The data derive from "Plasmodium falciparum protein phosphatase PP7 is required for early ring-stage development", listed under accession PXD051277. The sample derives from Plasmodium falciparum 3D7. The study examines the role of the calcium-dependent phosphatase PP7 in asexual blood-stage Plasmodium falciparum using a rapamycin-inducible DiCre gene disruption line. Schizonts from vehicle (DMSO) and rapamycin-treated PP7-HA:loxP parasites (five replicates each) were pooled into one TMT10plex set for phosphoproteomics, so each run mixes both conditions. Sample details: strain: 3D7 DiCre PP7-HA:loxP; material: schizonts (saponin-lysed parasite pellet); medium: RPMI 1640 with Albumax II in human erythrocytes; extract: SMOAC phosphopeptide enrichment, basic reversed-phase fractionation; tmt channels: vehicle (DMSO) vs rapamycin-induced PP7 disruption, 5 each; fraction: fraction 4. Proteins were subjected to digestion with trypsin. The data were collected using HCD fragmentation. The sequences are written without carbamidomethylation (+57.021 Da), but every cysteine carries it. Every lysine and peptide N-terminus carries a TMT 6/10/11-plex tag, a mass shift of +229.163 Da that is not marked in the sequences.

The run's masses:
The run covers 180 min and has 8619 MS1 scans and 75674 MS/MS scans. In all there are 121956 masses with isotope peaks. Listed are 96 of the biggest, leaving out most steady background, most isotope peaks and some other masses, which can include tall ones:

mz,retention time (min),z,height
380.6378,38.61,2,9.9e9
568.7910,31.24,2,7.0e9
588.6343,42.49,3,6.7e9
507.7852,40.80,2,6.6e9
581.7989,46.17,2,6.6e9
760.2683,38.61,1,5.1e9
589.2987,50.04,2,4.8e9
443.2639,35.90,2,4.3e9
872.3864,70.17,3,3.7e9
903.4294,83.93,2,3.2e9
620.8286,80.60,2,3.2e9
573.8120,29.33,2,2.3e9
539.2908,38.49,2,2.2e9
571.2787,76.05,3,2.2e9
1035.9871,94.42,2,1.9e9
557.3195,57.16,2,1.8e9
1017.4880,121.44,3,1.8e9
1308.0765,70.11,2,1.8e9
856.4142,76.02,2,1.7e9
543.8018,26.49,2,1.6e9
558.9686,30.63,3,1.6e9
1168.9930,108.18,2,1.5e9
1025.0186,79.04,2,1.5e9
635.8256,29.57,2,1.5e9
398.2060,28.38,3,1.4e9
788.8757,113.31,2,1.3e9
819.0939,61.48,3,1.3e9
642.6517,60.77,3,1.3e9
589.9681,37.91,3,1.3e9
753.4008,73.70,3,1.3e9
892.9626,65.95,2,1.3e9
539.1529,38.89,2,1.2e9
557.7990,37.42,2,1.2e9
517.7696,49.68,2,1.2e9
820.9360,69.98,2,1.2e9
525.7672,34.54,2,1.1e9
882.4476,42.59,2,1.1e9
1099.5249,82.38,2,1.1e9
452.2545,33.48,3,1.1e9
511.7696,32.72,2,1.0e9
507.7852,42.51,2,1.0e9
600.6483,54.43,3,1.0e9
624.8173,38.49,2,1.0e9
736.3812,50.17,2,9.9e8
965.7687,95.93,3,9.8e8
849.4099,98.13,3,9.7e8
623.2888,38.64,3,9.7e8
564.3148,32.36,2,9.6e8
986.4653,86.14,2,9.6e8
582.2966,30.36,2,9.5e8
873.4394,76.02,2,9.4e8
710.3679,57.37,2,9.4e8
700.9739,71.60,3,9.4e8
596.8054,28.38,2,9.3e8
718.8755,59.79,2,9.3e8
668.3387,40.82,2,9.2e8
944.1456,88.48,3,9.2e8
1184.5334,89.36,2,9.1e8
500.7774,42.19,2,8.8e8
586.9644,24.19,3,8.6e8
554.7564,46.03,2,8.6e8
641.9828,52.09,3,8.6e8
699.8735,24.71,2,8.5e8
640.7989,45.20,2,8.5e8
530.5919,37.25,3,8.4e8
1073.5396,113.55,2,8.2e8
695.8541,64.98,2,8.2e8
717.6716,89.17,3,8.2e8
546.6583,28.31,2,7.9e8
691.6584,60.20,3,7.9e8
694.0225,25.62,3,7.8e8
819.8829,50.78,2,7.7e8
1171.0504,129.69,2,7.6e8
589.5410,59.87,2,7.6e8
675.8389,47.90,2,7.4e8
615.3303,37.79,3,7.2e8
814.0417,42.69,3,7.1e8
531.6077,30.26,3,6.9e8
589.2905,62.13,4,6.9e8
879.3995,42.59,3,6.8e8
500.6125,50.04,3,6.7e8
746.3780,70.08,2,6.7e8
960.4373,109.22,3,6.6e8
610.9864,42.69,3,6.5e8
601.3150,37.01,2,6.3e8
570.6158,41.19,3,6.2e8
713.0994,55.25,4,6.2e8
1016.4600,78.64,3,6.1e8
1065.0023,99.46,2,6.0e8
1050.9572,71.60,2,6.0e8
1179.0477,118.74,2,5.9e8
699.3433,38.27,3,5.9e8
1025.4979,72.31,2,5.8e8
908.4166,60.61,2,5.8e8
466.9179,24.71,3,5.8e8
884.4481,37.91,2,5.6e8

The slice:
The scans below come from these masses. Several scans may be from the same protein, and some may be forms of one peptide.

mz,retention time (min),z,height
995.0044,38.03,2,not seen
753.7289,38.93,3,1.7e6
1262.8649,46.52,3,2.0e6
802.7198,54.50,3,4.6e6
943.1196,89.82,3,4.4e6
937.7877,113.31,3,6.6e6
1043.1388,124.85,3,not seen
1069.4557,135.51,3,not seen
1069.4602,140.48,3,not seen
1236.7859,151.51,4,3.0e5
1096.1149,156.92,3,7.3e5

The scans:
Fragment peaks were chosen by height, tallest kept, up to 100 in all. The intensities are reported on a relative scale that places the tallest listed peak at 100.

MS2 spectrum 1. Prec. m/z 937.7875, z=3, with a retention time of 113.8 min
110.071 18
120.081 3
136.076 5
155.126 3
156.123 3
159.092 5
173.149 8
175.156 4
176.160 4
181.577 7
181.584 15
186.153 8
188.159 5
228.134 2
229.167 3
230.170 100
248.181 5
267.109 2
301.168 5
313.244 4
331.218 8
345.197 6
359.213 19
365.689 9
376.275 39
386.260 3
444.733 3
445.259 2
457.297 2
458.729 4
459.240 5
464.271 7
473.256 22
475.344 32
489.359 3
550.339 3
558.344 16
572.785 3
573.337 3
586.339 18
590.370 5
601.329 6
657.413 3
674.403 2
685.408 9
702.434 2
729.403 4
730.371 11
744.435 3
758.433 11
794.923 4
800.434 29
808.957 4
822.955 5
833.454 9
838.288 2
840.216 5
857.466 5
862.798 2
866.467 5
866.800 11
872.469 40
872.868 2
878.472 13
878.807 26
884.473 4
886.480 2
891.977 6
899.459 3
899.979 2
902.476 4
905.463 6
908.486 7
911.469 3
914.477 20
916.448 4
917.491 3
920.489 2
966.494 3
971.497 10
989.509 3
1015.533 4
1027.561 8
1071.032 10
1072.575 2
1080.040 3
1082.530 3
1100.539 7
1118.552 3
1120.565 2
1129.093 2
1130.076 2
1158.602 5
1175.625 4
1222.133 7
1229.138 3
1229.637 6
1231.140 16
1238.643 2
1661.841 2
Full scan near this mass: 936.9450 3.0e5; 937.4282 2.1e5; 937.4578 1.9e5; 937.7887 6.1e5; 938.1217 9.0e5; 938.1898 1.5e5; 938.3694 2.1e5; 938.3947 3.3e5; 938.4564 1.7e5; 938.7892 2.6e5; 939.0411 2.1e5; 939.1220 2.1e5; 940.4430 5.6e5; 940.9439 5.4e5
Explained peaks:
m/z 376.275: y1
m/z 475.344: y2
m/z 590.370: y3
m/z 833.454: y6
m/z 359.213: b1
m/z 473.256: b2
m/z 586.339: b3
m/z 685.408: b4
m/z 800.434: b5
m/z 914.477: b6
m/z 1027.561: b7
m/z 1158.602: b8
m/z 758.433: b9²⁺
m/z 822.955: b10²⁺
m/z 902.476: y7-H3PO4
m/z 857.466: b11-H3PO4²⁺
m/z 331.218: a1
m/z 445.259: a2
m/z 558.344: a3
m/z 657.413: a4
m/z 886.480: a6
m/z 230.170: whole tag
Best candidate: ENIVDNIMKES[Phospho]S[Phospho]GGEDVK
Conf.: 99%
Protein: Rab GTPase activator, putative (PF3D7_1467900, Q8IKF8)

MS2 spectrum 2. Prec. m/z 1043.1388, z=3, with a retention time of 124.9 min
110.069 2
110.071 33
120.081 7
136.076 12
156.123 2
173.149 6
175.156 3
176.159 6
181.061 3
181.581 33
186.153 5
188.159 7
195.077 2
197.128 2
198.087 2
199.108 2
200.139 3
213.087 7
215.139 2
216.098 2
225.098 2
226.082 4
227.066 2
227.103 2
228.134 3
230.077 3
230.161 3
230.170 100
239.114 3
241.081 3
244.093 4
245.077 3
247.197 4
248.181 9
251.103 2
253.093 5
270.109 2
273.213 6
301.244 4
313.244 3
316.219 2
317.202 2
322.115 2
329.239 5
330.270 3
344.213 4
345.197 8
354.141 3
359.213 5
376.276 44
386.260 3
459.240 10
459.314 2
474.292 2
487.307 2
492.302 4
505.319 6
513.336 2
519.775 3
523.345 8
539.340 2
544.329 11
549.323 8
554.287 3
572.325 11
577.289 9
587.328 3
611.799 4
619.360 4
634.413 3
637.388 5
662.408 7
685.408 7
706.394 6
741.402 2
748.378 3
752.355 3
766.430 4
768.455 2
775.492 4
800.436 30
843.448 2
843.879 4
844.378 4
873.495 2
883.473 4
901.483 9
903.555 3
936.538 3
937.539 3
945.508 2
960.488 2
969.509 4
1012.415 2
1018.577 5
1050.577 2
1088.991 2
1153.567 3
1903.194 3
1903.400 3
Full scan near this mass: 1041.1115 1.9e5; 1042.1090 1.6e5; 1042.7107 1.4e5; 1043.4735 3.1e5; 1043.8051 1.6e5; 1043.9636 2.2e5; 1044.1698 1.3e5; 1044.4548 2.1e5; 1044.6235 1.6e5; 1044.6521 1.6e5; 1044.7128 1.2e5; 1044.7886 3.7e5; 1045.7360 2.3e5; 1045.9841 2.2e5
Explained peaks:
m/z 376.276: y1
m/z 523.345: y2
m/z 637.388: y3
m/z 766.430: y4
m/z 936.538: y6
m/z 1050.577: y7
m/z 345.197: b1
m/z 459.240: b2
m/z 572.325: b3
m/z 685.408: b4
m/z 800.436: b5
m/z 901.483: b6
m/z 519.775: b7²⁺
m/z 1153.567: b8
m/z 577.289: b8²⁺
m/z 883.473: b6-H2O
m/z 611.799: b9-H3PO4²⁺
m/z 843.879: b13-H3PO4²⁺
m/z 317.202: a1
m/z 544.329: a3
m/z 354.141: int. DTH
m/z 110.071: imm H
m/z 120.081: imm F
m/z 136.076: imm Y
m/z 230.170: whole tag
m/z 844.378: b13-H3PO4²⁺ 13C
m/z 937.539: y6 13C
Best candidate: DNLLDTHDS[Phospho]FDSDYENGLENFK selected as M+1
Conf.: 80%
Could also be: DNLLDTHDSFDS[Phospho]DYENGLENFK selected as M+1, 15%
Protein: Rab GTPase activator, putative (PF3D7_1467900, Q8IKF8)

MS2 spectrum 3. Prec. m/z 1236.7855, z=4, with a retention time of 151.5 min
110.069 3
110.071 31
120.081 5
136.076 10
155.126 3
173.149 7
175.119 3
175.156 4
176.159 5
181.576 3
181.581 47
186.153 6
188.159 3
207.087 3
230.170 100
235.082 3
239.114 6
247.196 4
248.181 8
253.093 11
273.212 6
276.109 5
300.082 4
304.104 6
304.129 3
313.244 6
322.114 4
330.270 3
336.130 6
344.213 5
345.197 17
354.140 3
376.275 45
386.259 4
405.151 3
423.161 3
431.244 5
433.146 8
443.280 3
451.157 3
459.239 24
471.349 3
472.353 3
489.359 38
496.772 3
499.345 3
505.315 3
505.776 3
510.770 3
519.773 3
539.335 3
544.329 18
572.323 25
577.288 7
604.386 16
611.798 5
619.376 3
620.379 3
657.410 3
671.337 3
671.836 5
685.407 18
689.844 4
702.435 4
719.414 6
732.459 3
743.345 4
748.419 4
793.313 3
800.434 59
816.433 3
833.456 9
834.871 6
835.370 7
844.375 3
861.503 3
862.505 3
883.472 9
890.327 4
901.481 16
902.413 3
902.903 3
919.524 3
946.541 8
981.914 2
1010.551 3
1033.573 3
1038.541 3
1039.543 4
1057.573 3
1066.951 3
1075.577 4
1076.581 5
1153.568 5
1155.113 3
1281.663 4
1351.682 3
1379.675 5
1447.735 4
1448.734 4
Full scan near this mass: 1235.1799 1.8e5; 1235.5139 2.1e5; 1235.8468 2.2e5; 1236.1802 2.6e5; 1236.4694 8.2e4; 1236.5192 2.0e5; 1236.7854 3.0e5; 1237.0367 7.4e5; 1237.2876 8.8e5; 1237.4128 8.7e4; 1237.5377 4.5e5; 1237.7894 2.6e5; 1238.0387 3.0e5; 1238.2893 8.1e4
Explained peaks:
m/z 376.275: y1
m/z 489.359: y2
m/z 604.386: y3
m/z 719.414: y4
m/z 833.456: y5
m/z 946.541: y6
m/z 1075.577: y7
m/z 345.197: b1
m/z 459.239: b2
m/z 572.323: b3
m/z 685.407: b4
m/z 800.434: b5
m/z 901.481: b6
m/z 1038.541: b7
m/z 519.773: b7²⁺
m/z 1153.568: b8
m/z 577.288: b8²⁺
m/z 471.349: y2-H2O
m/z 816.433: y5-NH3
m/z 1057.573: y7-H2O
m/z 1281.663: y9-H3PO4
m/z 883.472: b6-H2O
m/z 510.770: b7-H2O²⁺
m/z 611.798: b9-H3PO4²⁺
m/z 431.244: a2
m/z 544.329: a3
m/z 657.410: a4
m/z 1010.551: a7
m/z 239.114: int. TH
m/z 253.093: int. HD
m/z 336.130: int. DTH-H2O
m/z 354.140: int. DTH
m/z 619.376: int. NFK
m/z 732.459: int. NFKL
m/z 748.419: int. ENFK
m/z 110.071: imm H
m/z 120.081: imm F
m/z 136.076: imm Y
m/z 230.170: whole tag
m/z 1039.543: b7 13C
m/z 1076.581: y7 13C
Best candidate: DNLLDTHDS[Phospho]FDS[Phospho]DYENGLENFKLPS[Phospho]S[Phospho]HELNDDIK
Conf.: 35%
Could also be: DNLLDTHDS[Phospho]FDS[Phospho]DY[Phospho]ENGLENFKLPSS[Phospho]HELNDDIK, 25%; DNLLDTHDS[Phospho]FDSDY[Phospho]ENGLENFKLPS[Phospho]S[Phospho]HELNDDIK, 20%; DNLLDTHDS[Phospho]FDS[Phospho]DY[Phospho]ENGLENFKLPS[Phospho]SHELNDDIK, 15%
Protein: Rab GTPase activator, putative (PF3D7_1467900, Q8IKF8)

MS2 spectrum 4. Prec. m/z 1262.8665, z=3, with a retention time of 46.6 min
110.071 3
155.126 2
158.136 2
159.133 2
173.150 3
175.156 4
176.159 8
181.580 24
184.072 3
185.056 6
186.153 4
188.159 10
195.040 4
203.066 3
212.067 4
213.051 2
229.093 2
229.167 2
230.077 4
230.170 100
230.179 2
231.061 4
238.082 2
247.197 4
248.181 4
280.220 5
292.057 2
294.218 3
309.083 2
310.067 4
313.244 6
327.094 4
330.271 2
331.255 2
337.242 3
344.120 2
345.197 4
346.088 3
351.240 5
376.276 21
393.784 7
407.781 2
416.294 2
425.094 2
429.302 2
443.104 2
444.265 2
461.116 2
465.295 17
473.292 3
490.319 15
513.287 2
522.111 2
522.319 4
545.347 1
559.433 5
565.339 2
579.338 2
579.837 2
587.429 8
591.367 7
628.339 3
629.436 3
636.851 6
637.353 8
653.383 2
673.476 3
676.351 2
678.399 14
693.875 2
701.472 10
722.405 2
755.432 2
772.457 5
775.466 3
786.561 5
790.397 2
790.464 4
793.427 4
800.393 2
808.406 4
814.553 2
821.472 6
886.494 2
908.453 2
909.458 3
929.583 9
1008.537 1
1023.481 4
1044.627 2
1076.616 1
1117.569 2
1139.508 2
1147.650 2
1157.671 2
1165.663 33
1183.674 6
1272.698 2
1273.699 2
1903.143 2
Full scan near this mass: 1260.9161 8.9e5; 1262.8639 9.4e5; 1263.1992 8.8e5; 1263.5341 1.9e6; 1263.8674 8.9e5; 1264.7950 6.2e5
Explained peaks:
m/z 376.276: y1
m/z 490.319: y2
m/z 591.367: y3
m/z 678.399: y4
m/z 793.427: y5
m/z 908.453: y6
m/z 1023.481: y7
m/z 587.429: b1
m/z 294.218: b1²⁺
m/z 701.472: b2
m/z 351.240: b2²⁺
m/z 814.553: b3
m/z 407.781: b3²⁺
m/z 929.583: b4
m/z 465.295: b4²⁺
m/z 522.319: b5²⁺
m/z 1157.671: b6
m/z 579.338: b6²⁺
m/z 1272.698: b7
m/z 636.851: b7²⁺
m/z 693.875: b8²⁺
m/z 808.406: b10²⁺
m/z 473.292: y2-NH3
m/z 628.339: b7-NH3²⁺
m/z 559.433: a1
m/z 673.476: a2
m/z 786.561: a3
m/z 344.120: int. DNN
m/z 346.088: int. DDD
m/z 461.116: int. DDDD
m/z 230.170: whole tag
m/z 579.837: b6²⁺ 13C
m/z 637.353: b7²⁺ 13C
m/z 1273.699: b7 13C
Best candidate: KNIDNNDNNDNNDDDDDDDDDDDSTNK
Conf.: 99%
Protein: Exported protein 3 (PF3D7_1024800, Q8IJF6)

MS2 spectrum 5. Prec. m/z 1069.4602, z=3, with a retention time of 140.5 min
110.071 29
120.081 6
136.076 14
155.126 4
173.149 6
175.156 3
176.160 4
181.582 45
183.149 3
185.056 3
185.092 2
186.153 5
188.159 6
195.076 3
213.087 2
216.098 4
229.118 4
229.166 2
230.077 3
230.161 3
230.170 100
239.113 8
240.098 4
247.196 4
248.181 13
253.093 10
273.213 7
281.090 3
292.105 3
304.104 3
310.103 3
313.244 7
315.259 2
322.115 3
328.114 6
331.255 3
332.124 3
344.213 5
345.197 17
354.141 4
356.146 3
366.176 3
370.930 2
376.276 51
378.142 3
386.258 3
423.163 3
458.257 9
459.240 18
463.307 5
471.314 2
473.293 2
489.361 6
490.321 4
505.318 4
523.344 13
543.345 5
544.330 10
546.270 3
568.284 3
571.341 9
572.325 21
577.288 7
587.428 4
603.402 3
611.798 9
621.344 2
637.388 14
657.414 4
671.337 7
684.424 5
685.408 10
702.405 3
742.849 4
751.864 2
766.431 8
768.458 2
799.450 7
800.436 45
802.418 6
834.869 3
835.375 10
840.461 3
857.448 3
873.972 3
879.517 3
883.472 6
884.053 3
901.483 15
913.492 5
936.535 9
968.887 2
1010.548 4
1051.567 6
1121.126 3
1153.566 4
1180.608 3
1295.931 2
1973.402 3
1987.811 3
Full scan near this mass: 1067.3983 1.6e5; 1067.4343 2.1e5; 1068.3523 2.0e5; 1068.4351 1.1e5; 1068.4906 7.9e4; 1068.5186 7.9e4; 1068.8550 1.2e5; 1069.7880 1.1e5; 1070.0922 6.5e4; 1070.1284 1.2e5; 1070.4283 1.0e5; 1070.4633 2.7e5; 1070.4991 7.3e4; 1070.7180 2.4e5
Explained peaks:
m/z 376.276: y1
m/z 523.344: y2
m/z 637.388: y3
m/z 766.431: y4
m/z 879.517: y5
m/z 936.535: y6
m/z 345.197: b1
m/z 459.240: b2
m/z 572.325: b3
m/z 685.408: b4
m/z 800.436: b5
m/z 901.483: b6
m/z 1153.566: b8
m/z 577.288: b8²⁺
m/z 883.472: b6-H2O
m/z 568.284: b8-H2O²⁺
m/z 611.798: b9-H3PO4²⁺
m/z 742.849: b11-H3PO4²⁺
m/z 544.330: a3
m/z 657.414: a4
m/z 229.118: int. LD
m/z 239.113: int. TH
m/z 253.093: int. HD
m/z 354.141: int. DTH
m/z 110.071: imm H
m/z 120.081: imm F
m/z 136.076: imm Y
m/z 230.170: whole tag
Best candidate: DNLLDTHDS[Phospho]FDSDY[Phospho]ENGLENFK
Conf.: 50%
Could also be: DNLLDTHDS[Phospho]FDS[Phospho]DYENGLENFK, 45%
Protein: Rab GTPase activator, putative (PF3D7_1467900, Q8IKF8)

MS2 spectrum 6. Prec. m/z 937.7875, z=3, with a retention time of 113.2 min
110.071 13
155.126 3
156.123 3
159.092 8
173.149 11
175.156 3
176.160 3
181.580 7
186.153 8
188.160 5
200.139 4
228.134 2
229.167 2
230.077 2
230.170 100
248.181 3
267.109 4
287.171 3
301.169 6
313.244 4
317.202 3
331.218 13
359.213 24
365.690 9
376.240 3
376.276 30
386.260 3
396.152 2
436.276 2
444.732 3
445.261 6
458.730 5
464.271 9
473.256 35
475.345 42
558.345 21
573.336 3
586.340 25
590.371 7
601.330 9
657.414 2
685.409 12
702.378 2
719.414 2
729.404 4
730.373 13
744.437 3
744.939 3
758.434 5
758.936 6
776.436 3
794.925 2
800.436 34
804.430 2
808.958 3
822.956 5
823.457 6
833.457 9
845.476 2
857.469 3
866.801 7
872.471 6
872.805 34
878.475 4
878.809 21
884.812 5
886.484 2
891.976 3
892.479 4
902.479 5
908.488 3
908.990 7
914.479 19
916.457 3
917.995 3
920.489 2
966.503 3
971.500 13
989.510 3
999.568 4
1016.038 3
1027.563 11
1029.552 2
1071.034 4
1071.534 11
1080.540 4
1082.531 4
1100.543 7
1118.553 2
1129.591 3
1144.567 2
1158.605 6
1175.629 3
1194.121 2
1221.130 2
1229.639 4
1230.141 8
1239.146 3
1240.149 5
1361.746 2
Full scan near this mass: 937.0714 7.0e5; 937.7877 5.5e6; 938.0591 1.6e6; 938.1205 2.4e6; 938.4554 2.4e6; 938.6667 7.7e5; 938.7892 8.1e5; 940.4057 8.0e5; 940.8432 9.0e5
Same precursor as scan 1. Recurring here: scan 1's b7, b8, b9²⁺, b10²⁺, y1, y2, y3 and y6.
Explained peaks:
m/z 376.276: y1
m/z 475.345: y2
m/z 590.371: y3
m/z 719.414: y4
m/z 776.436: y5
m/z 833.457: y6
m/z 359.213: b1
m/z 473.256: b2
m/z 586.340: b3
m/z 685.409: b4
m/z 800.436: b5
m/z 914.479: b6
m/z 1027.563: b7
m/z 1158.605: b8
m/z 758.434: b9²⁺
m/z 822.956: b10²⁺
m/z 902.479: y7-H3PO4
m/z 857.469: b11-H3PO4²⁺
m/z 331.218: a1
m/z 445.261: a2
m/z 558.345: a3
m/z 657.414: a4
m/z 886.484: a6
m/z 999.568: a7
m/z 200.139: int. NI-CO
m/z 228.134: int. NI
m/z 230.077: int. DN
m/z 230.170: whole tag
m/z 758.936: b9²⁺ 13C
m/z 823.457: b10²⁺ 13C
Best candidate: ENIVDNIMKES[Phospho]S[Phospho]GGEDVK
Conf.: 99%
Protein: Rab GTPase activator, putative (PF3D7_1467900, Q8IKF8)

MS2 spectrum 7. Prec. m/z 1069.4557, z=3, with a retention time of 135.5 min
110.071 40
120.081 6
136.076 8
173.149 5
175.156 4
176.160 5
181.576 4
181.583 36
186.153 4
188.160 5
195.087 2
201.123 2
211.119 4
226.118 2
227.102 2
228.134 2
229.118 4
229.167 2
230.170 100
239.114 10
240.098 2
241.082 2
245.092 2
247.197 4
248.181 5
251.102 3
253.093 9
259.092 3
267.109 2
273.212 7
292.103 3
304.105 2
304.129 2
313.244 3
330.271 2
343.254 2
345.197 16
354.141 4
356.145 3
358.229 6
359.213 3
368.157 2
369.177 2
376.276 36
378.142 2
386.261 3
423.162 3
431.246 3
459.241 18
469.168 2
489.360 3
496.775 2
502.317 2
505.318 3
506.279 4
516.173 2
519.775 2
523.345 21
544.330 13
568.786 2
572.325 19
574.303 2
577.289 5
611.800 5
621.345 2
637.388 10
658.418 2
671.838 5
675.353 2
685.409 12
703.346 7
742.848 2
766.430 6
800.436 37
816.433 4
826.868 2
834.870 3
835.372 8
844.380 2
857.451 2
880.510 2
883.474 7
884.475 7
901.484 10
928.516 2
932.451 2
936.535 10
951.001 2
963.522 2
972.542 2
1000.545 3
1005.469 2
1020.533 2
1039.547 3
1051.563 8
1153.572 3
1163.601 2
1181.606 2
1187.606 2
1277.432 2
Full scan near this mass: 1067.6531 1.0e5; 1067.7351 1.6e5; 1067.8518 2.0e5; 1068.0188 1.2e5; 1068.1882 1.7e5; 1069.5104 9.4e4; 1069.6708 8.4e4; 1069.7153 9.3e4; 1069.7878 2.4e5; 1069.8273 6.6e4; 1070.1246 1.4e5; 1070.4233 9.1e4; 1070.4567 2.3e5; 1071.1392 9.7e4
Explained peaks:
m/z 376.276: y1
m/z 523.345: y2
m/z 637.388: y3
m/z 766.430: y4
m/z 936.535: y6
m/z 345.197: b1
m/z 459.241: b2
m/z 572.325: b3
m/z 685.409: b4
m/z 800.436: b5
m/z 901.484: b6
m/z 519.775: b7²⁺
m/z 1153.572: b8
m/z 577.289: b8²⁺
m/z 883.474: b6-H2O
m/z 1020.533: b7-H2O
m/z 611.800: b9-H3PO4²⁺
m/z 742.848: b11-H3PO4²⁺
m/z 431.246: a2
m/z 544.330: a3
m/z 201.123: int. LD-CO
m/z 211.119: int. TH-CO
m/z 228.134: int. NL
m/z 229.118: int. LD
m/z 239.114: int. TH
m/z 253.093: int. HD
m/z 354.141: int. DTH
m/z 469.168: int. DTHD
m/z 110.071: imm H
m/z 120.081: imm F
m/z 136.076: imm Y
m/z 230.170: whole tag
m/z 884.475: b6-H2O 13C
Best candidate: DNLLDTHDS[Phospho]FDSDY[Phospho]ENGLENFK
Conf.: 50%
Could also be: DNLLDTHDS[Phospho]FDS[Phospho]DYENGLENFK, 50%
Protein: Rab GTPase activator, putative (PF3D7_1467900, Q8IKF8)

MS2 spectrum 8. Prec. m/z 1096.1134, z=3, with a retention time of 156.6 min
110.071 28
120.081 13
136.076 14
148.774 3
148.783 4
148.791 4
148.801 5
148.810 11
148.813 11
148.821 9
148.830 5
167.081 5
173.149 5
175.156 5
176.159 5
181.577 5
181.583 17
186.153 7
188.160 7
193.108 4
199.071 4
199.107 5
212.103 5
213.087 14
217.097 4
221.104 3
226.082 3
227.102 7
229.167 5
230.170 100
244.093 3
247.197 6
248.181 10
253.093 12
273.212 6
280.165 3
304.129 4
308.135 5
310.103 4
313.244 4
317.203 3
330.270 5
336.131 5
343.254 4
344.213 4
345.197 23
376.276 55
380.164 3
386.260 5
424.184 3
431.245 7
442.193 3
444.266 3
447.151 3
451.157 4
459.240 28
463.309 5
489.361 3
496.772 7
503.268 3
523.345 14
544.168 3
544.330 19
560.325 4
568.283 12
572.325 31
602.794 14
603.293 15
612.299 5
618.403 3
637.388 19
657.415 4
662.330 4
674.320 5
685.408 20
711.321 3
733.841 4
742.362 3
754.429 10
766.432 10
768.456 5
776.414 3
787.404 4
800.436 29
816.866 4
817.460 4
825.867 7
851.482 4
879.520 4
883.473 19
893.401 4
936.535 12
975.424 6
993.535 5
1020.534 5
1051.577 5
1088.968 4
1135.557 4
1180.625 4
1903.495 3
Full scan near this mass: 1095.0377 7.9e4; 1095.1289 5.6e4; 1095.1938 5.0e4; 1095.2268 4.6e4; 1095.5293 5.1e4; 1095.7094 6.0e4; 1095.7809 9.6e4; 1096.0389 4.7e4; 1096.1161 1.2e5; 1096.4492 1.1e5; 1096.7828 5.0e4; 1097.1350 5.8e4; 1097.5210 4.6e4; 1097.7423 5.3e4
Explained peaks:
m/z 376.276: y1
m/z 523.345: y2
m/z 637.388: y3
m/z 766.432: y4
m/z 879.520: y5
m/z 936.535: y6
m/z 345.197: b1
m/z 459.240: b2
m/z 572.325: b3
m/z 685.408: b4
m/z 800.436: b5
m/z 883.473: b6-H3PO4
m/z 1020.534: b7-H3PO4
m/z 1135.557: b8-H3PO4
m/z 568.283: b8-H3PO4²⁺
m/z 317.203: a1
m/z 431.245: a2
m/z 544.330: a3
m/z 657.415: a4
m/z 226.082: int. EN-H2O
m/z 244.093: int. EN
m/z 253.093: int. HD
m/z 110.071: imm H
m/z 120.081: imm F
m/z 136.076: imm Y
m/z 230.170: whole tag
Best candidate: DNLLDT[Phospho]HDS[Phospho]FDS[Phospho]DYENGLENFK
Conf.: 40%
Could also be: DNLLDT[Phospho]HDS[Phospho]FDSDY[Phospho]ENGLENFK, 30%; DNLLDT[Phospho]HDSFDS[Phospho]DY[Phospho]ENGLENFK, 25%
Protein: Rab GTPase activator, putative (PF3D7_1467900, Q8IKF8)

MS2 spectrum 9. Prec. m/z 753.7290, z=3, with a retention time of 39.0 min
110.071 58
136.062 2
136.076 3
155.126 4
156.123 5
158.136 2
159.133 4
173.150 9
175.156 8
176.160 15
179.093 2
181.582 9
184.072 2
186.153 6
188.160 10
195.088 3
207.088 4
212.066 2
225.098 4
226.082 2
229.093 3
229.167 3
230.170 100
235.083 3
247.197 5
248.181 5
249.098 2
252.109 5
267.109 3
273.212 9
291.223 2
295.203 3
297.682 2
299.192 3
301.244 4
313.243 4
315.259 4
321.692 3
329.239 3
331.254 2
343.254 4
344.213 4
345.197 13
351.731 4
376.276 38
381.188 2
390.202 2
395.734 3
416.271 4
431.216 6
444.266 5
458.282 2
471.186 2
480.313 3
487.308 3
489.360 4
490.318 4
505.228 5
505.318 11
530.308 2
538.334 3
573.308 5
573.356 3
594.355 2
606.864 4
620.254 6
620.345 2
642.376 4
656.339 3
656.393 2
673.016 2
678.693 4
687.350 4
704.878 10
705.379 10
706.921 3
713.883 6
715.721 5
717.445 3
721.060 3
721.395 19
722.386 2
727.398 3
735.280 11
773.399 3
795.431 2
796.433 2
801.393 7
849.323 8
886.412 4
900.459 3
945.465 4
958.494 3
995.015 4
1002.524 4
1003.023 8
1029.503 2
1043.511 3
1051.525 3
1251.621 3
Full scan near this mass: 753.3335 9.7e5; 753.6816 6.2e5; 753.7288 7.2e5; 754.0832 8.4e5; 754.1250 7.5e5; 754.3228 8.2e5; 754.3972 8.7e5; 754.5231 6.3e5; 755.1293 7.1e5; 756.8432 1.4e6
Explained peaks:
m/z 376.276: y1
m/z 489.360: y2
m/z 717.445: y4
m/z 345.197: b1
m/z 444.266: b2
m/z 573.308: b3
m/z 687.350: b4
m/z 801.393: b5
m/z 900.459: b6
m/z 1029.503: b7
m/z 416.271: a2
m/z 773.399: a5
m/z 230.170: whole tag
Best candidate: DVENNVERNNENNIK
Conf.: 99%
Protein: Exported protein 3 (PF3D7_1024800, Q8IJF6)

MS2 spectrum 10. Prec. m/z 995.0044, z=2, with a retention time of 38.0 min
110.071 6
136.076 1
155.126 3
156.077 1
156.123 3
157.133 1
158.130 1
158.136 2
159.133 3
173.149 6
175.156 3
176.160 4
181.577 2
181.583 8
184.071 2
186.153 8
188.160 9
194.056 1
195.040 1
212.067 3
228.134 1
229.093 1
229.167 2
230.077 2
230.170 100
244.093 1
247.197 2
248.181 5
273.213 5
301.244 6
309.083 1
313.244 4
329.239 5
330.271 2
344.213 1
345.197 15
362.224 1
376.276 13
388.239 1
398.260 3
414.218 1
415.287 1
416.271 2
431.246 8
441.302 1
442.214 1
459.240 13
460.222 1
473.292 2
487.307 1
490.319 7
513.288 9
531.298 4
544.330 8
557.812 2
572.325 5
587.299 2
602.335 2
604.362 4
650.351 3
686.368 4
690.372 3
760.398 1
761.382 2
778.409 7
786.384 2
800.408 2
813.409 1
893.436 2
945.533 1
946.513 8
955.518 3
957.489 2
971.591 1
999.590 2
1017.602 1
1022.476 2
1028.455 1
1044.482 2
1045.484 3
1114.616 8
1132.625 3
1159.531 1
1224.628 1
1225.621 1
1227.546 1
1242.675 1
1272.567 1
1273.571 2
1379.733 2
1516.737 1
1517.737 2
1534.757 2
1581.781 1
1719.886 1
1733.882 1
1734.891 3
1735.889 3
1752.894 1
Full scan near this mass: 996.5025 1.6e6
Explained peaks:
m/z 376.276: y1
m/z 490.319: y2
m/z 604.362: y3
m/z 945.533: y6
m/z 345.197: b1
m/z 459.240: b2
m/z 572.325: b3
m/z 686.368: b4
m/z 800.408: b5
m/z 1044.482: b7
m/z 1272.567: b9
m/z 473.292: y2-NH3
m/z 442.214: b2-NH3
m/z 431.246: a2
m/z 544.330: a3
m/z 230.170: whole tag
m/z 1045.484: b7 13C
m/z 1273.571: b9 13C
Best candidate: DNINNEDNNINNK
Conf.: 99%
Protein: NOL1/NOP2/Sun domain family member 4 (PF3D7_1111000, Q8IIQ2)

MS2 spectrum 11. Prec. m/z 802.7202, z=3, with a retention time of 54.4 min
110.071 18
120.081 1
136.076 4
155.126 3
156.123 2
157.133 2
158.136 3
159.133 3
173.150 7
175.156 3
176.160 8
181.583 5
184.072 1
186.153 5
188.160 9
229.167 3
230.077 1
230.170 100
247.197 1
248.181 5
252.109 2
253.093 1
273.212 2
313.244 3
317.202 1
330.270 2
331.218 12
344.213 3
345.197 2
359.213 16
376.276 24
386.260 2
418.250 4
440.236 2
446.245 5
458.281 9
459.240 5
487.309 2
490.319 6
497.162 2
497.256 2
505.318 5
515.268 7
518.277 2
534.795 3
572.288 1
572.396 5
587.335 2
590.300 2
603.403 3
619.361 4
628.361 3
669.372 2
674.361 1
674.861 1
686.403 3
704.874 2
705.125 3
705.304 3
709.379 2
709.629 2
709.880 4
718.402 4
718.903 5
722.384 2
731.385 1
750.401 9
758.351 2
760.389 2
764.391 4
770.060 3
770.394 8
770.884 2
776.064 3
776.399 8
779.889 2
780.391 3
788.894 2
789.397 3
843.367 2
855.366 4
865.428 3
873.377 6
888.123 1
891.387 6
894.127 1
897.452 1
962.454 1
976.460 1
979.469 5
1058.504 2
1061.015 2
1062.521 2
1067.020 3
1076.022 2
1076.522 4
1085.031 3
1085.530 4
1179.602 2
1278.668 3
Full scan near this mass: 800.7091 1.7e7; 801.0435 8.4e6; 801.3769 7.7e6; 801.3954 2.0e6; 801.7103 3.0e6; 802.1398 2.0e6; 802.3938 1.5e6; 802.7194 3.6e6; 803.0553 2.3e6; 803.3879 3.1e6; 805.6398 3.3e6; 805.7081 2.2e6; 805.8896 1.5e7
Explained peaks:
m/z 376.276: y1
m/z 505.318: y2
m/z 619.361: y3
m/z 750.401: y4
m/z 865.428: y5
m/z 979.469: y6
m/z 718.402: y8²⁺
m/z 897.452: y12²⁺
m/z 359.213: b1
m/z 446.245: b2
m/z 487.309: y2-H2O
m/z 515.268: b3-H3PO4
m/z 572.288: b4-H3PO4
m/z 758.351: b6-H3PO4
m/z 873.377: b7-H3PO4
m/z 722.384: b10-H3PO4²⁺
m/z 779.889: b11-H3PO4²⁺
m/z 331.218: a1
m/z 418.250: a2
m/z 770.060: precursor-H3PO4³⁺
m/z 587.335: int. KND
m/z 686.403: int. DVKN
m/z 230.170: whole tag
m/z 718.903: y8²⁺ 13C
m/z 770.394: precursor-H3PO4³⁺ 13C
m/z 780.391: b11-H3PO4²⁺ 13C
Best candidate: ESS[Phospho]GGEDVKNDMNEK
Conf.: 98%
Protein: Rab GTPase activator, putative (PF3D7_1467900, Q8IKF8)

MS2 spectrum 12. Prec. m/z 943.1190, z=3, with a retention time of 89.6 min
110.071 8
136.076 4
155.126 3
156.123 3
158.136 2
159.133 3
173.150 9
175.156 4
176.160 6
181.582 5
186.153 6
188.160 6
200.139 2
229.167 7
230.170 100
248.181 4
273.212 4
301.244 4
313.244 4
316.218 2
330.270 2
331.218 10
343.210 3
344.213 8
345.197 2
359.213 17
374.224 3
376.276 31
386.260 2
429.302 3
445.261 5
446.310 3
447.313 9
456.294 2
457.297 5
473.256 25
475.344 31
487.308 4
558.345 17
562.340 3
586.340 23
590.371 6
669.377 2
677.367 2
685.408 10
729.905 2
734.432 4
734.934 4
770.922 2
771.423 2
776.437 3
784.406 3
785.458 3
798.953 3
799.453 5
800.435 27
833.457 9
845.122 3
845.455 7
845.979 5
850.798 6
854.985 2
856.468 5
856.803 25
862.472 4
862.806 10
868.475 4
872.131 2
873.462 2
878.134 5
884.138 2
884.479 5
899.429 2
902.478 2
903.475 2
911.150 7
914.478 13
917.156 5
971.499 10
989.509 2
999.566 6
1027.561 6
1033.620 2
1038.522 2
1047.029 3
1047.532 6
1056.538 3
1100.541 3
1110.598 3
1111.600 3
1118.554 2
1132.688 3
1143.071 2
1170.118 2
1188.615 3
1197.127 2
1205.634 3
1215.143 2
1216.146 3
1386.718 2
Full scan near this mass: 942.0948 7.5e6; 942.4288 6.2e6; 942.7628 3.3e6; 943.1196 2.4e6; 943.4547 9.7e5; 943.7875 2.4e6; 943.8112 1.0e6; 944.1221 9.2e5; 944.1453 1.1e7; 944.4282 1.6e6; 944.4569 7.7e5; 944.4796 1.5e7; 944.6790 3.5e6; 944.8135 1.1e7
Compared with scan 1, this peptide measures about 15.99 Da heavier. Recurring here: scan 1's b4, b5, b6, b7, y1, y2, y3 and y6.
Explained peaks:
m/z 376.276: y1
m/z 475.344: y2
m/z 590.371: y3
m/z 776.437: y5
m/z 833.457: y6
m/z 359.213: b1
m/z 473.256: b2
m/z 586.340: b3
m/z 685.408: b4
m/z 800.435: b5
m/z 914.478: b6
m/z 1027.561: b7
m/z 902.478: y7-H3PO4
m/z 1110.598: b8-CH4SO
m/z 331.218: a1
m/z 445.261: a2
m/z 558.345: a3
m/z 999.566: a7
m/z 230.170: whole tag
m/z 903.475: y7-H3PO4 13C
m/z 1111.600: b8-CH4SO 13C
Best candidate: ENIVDNIM[Oxidation]KES[Phospho]S[Phospho]GGEDVK
Conf.: 99%
Protein: Rab GTPase activator, putative (PF3D7_1467900, Q8IKF8)

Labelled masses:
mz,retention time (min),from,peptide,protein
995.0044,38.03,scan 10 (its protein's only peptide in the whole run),DNINNEDNNINNK,NOL1/NOP2/Sun domain family member 4 (Q8IIQ2) (rests on one peptide)
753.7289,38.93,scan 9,DVENNVERNNENNIK,Exported protein 3 (Q8IJF6)
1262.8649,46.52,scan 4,KNIDNNDNNDNNDDDDDDDDDDDSTNK,Exported protein 3 (Q8IJF6)
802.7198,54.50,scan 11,ESS[Phospho]GGEDVKNDMNEK,"Rab GTPase activator, putative (Q8IKF8)"
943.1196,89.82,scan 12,ENIVDNIM[Oxidation]KES[Phospho]S[Phospho]GGEDVK,"Rab GTPase activator, putative (Q8IKF8)"
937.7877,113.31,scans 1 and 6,ENIVDNIMKES[Phospho]S[Phospho]GGEDVK,"Rab GTPase activator, putative (Q8IKF8)"
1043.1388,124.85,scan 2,DNLLDTHDS[Phospho]FDSDYENGLENFK selected as M+1 (site uncertain),"Rab GTPase activator, putative (Q8IKF8)"
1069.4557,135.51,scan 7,DNLLDTHDS[Phospho]FDSDY[Phospho]ENGLENFK (site uncertain),"Rab GTPase activator, putative (Q8IKF8)"
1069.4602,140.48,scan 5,DNLLDTHDS[Phospho]FDSDY[Phospho]ENGLENFK (site uncertain),"Rab GTPase activator, putative (Q8IKF8)"
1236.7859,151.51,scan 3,DNLLDTHDS[Phospho]FDS[Phospho]DYENGLENFKLPS[Phospho]S[Phospho]HELNDDIK (site uncertain),"Rab GTPase activator, putative (Q8IKF8)"
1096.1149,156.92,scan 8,DNLLDT[Phospho]HDS[Phospho]FDS[Phospho]DYENGLENFK (site uncertain),"Rab GTPase activator, putative (Q8IKF8)"

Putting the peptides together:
- Scans 1, 2, 3, 5, 6, 7, 8, 11 and 12: 4 peptides of Rab GTPase activator, putative (PF3D7_1467900, Q8IKF8). These scans cover residues 1077-1110 and 1160-1183 of its 1656 residues.
- Scans 4 and 9: 2 peptides of Exported protein 3 (PF3D7_1024800, Q8IJF6). These scans cover residues 1339-1353 and 1355-1381 of its 1464 residues.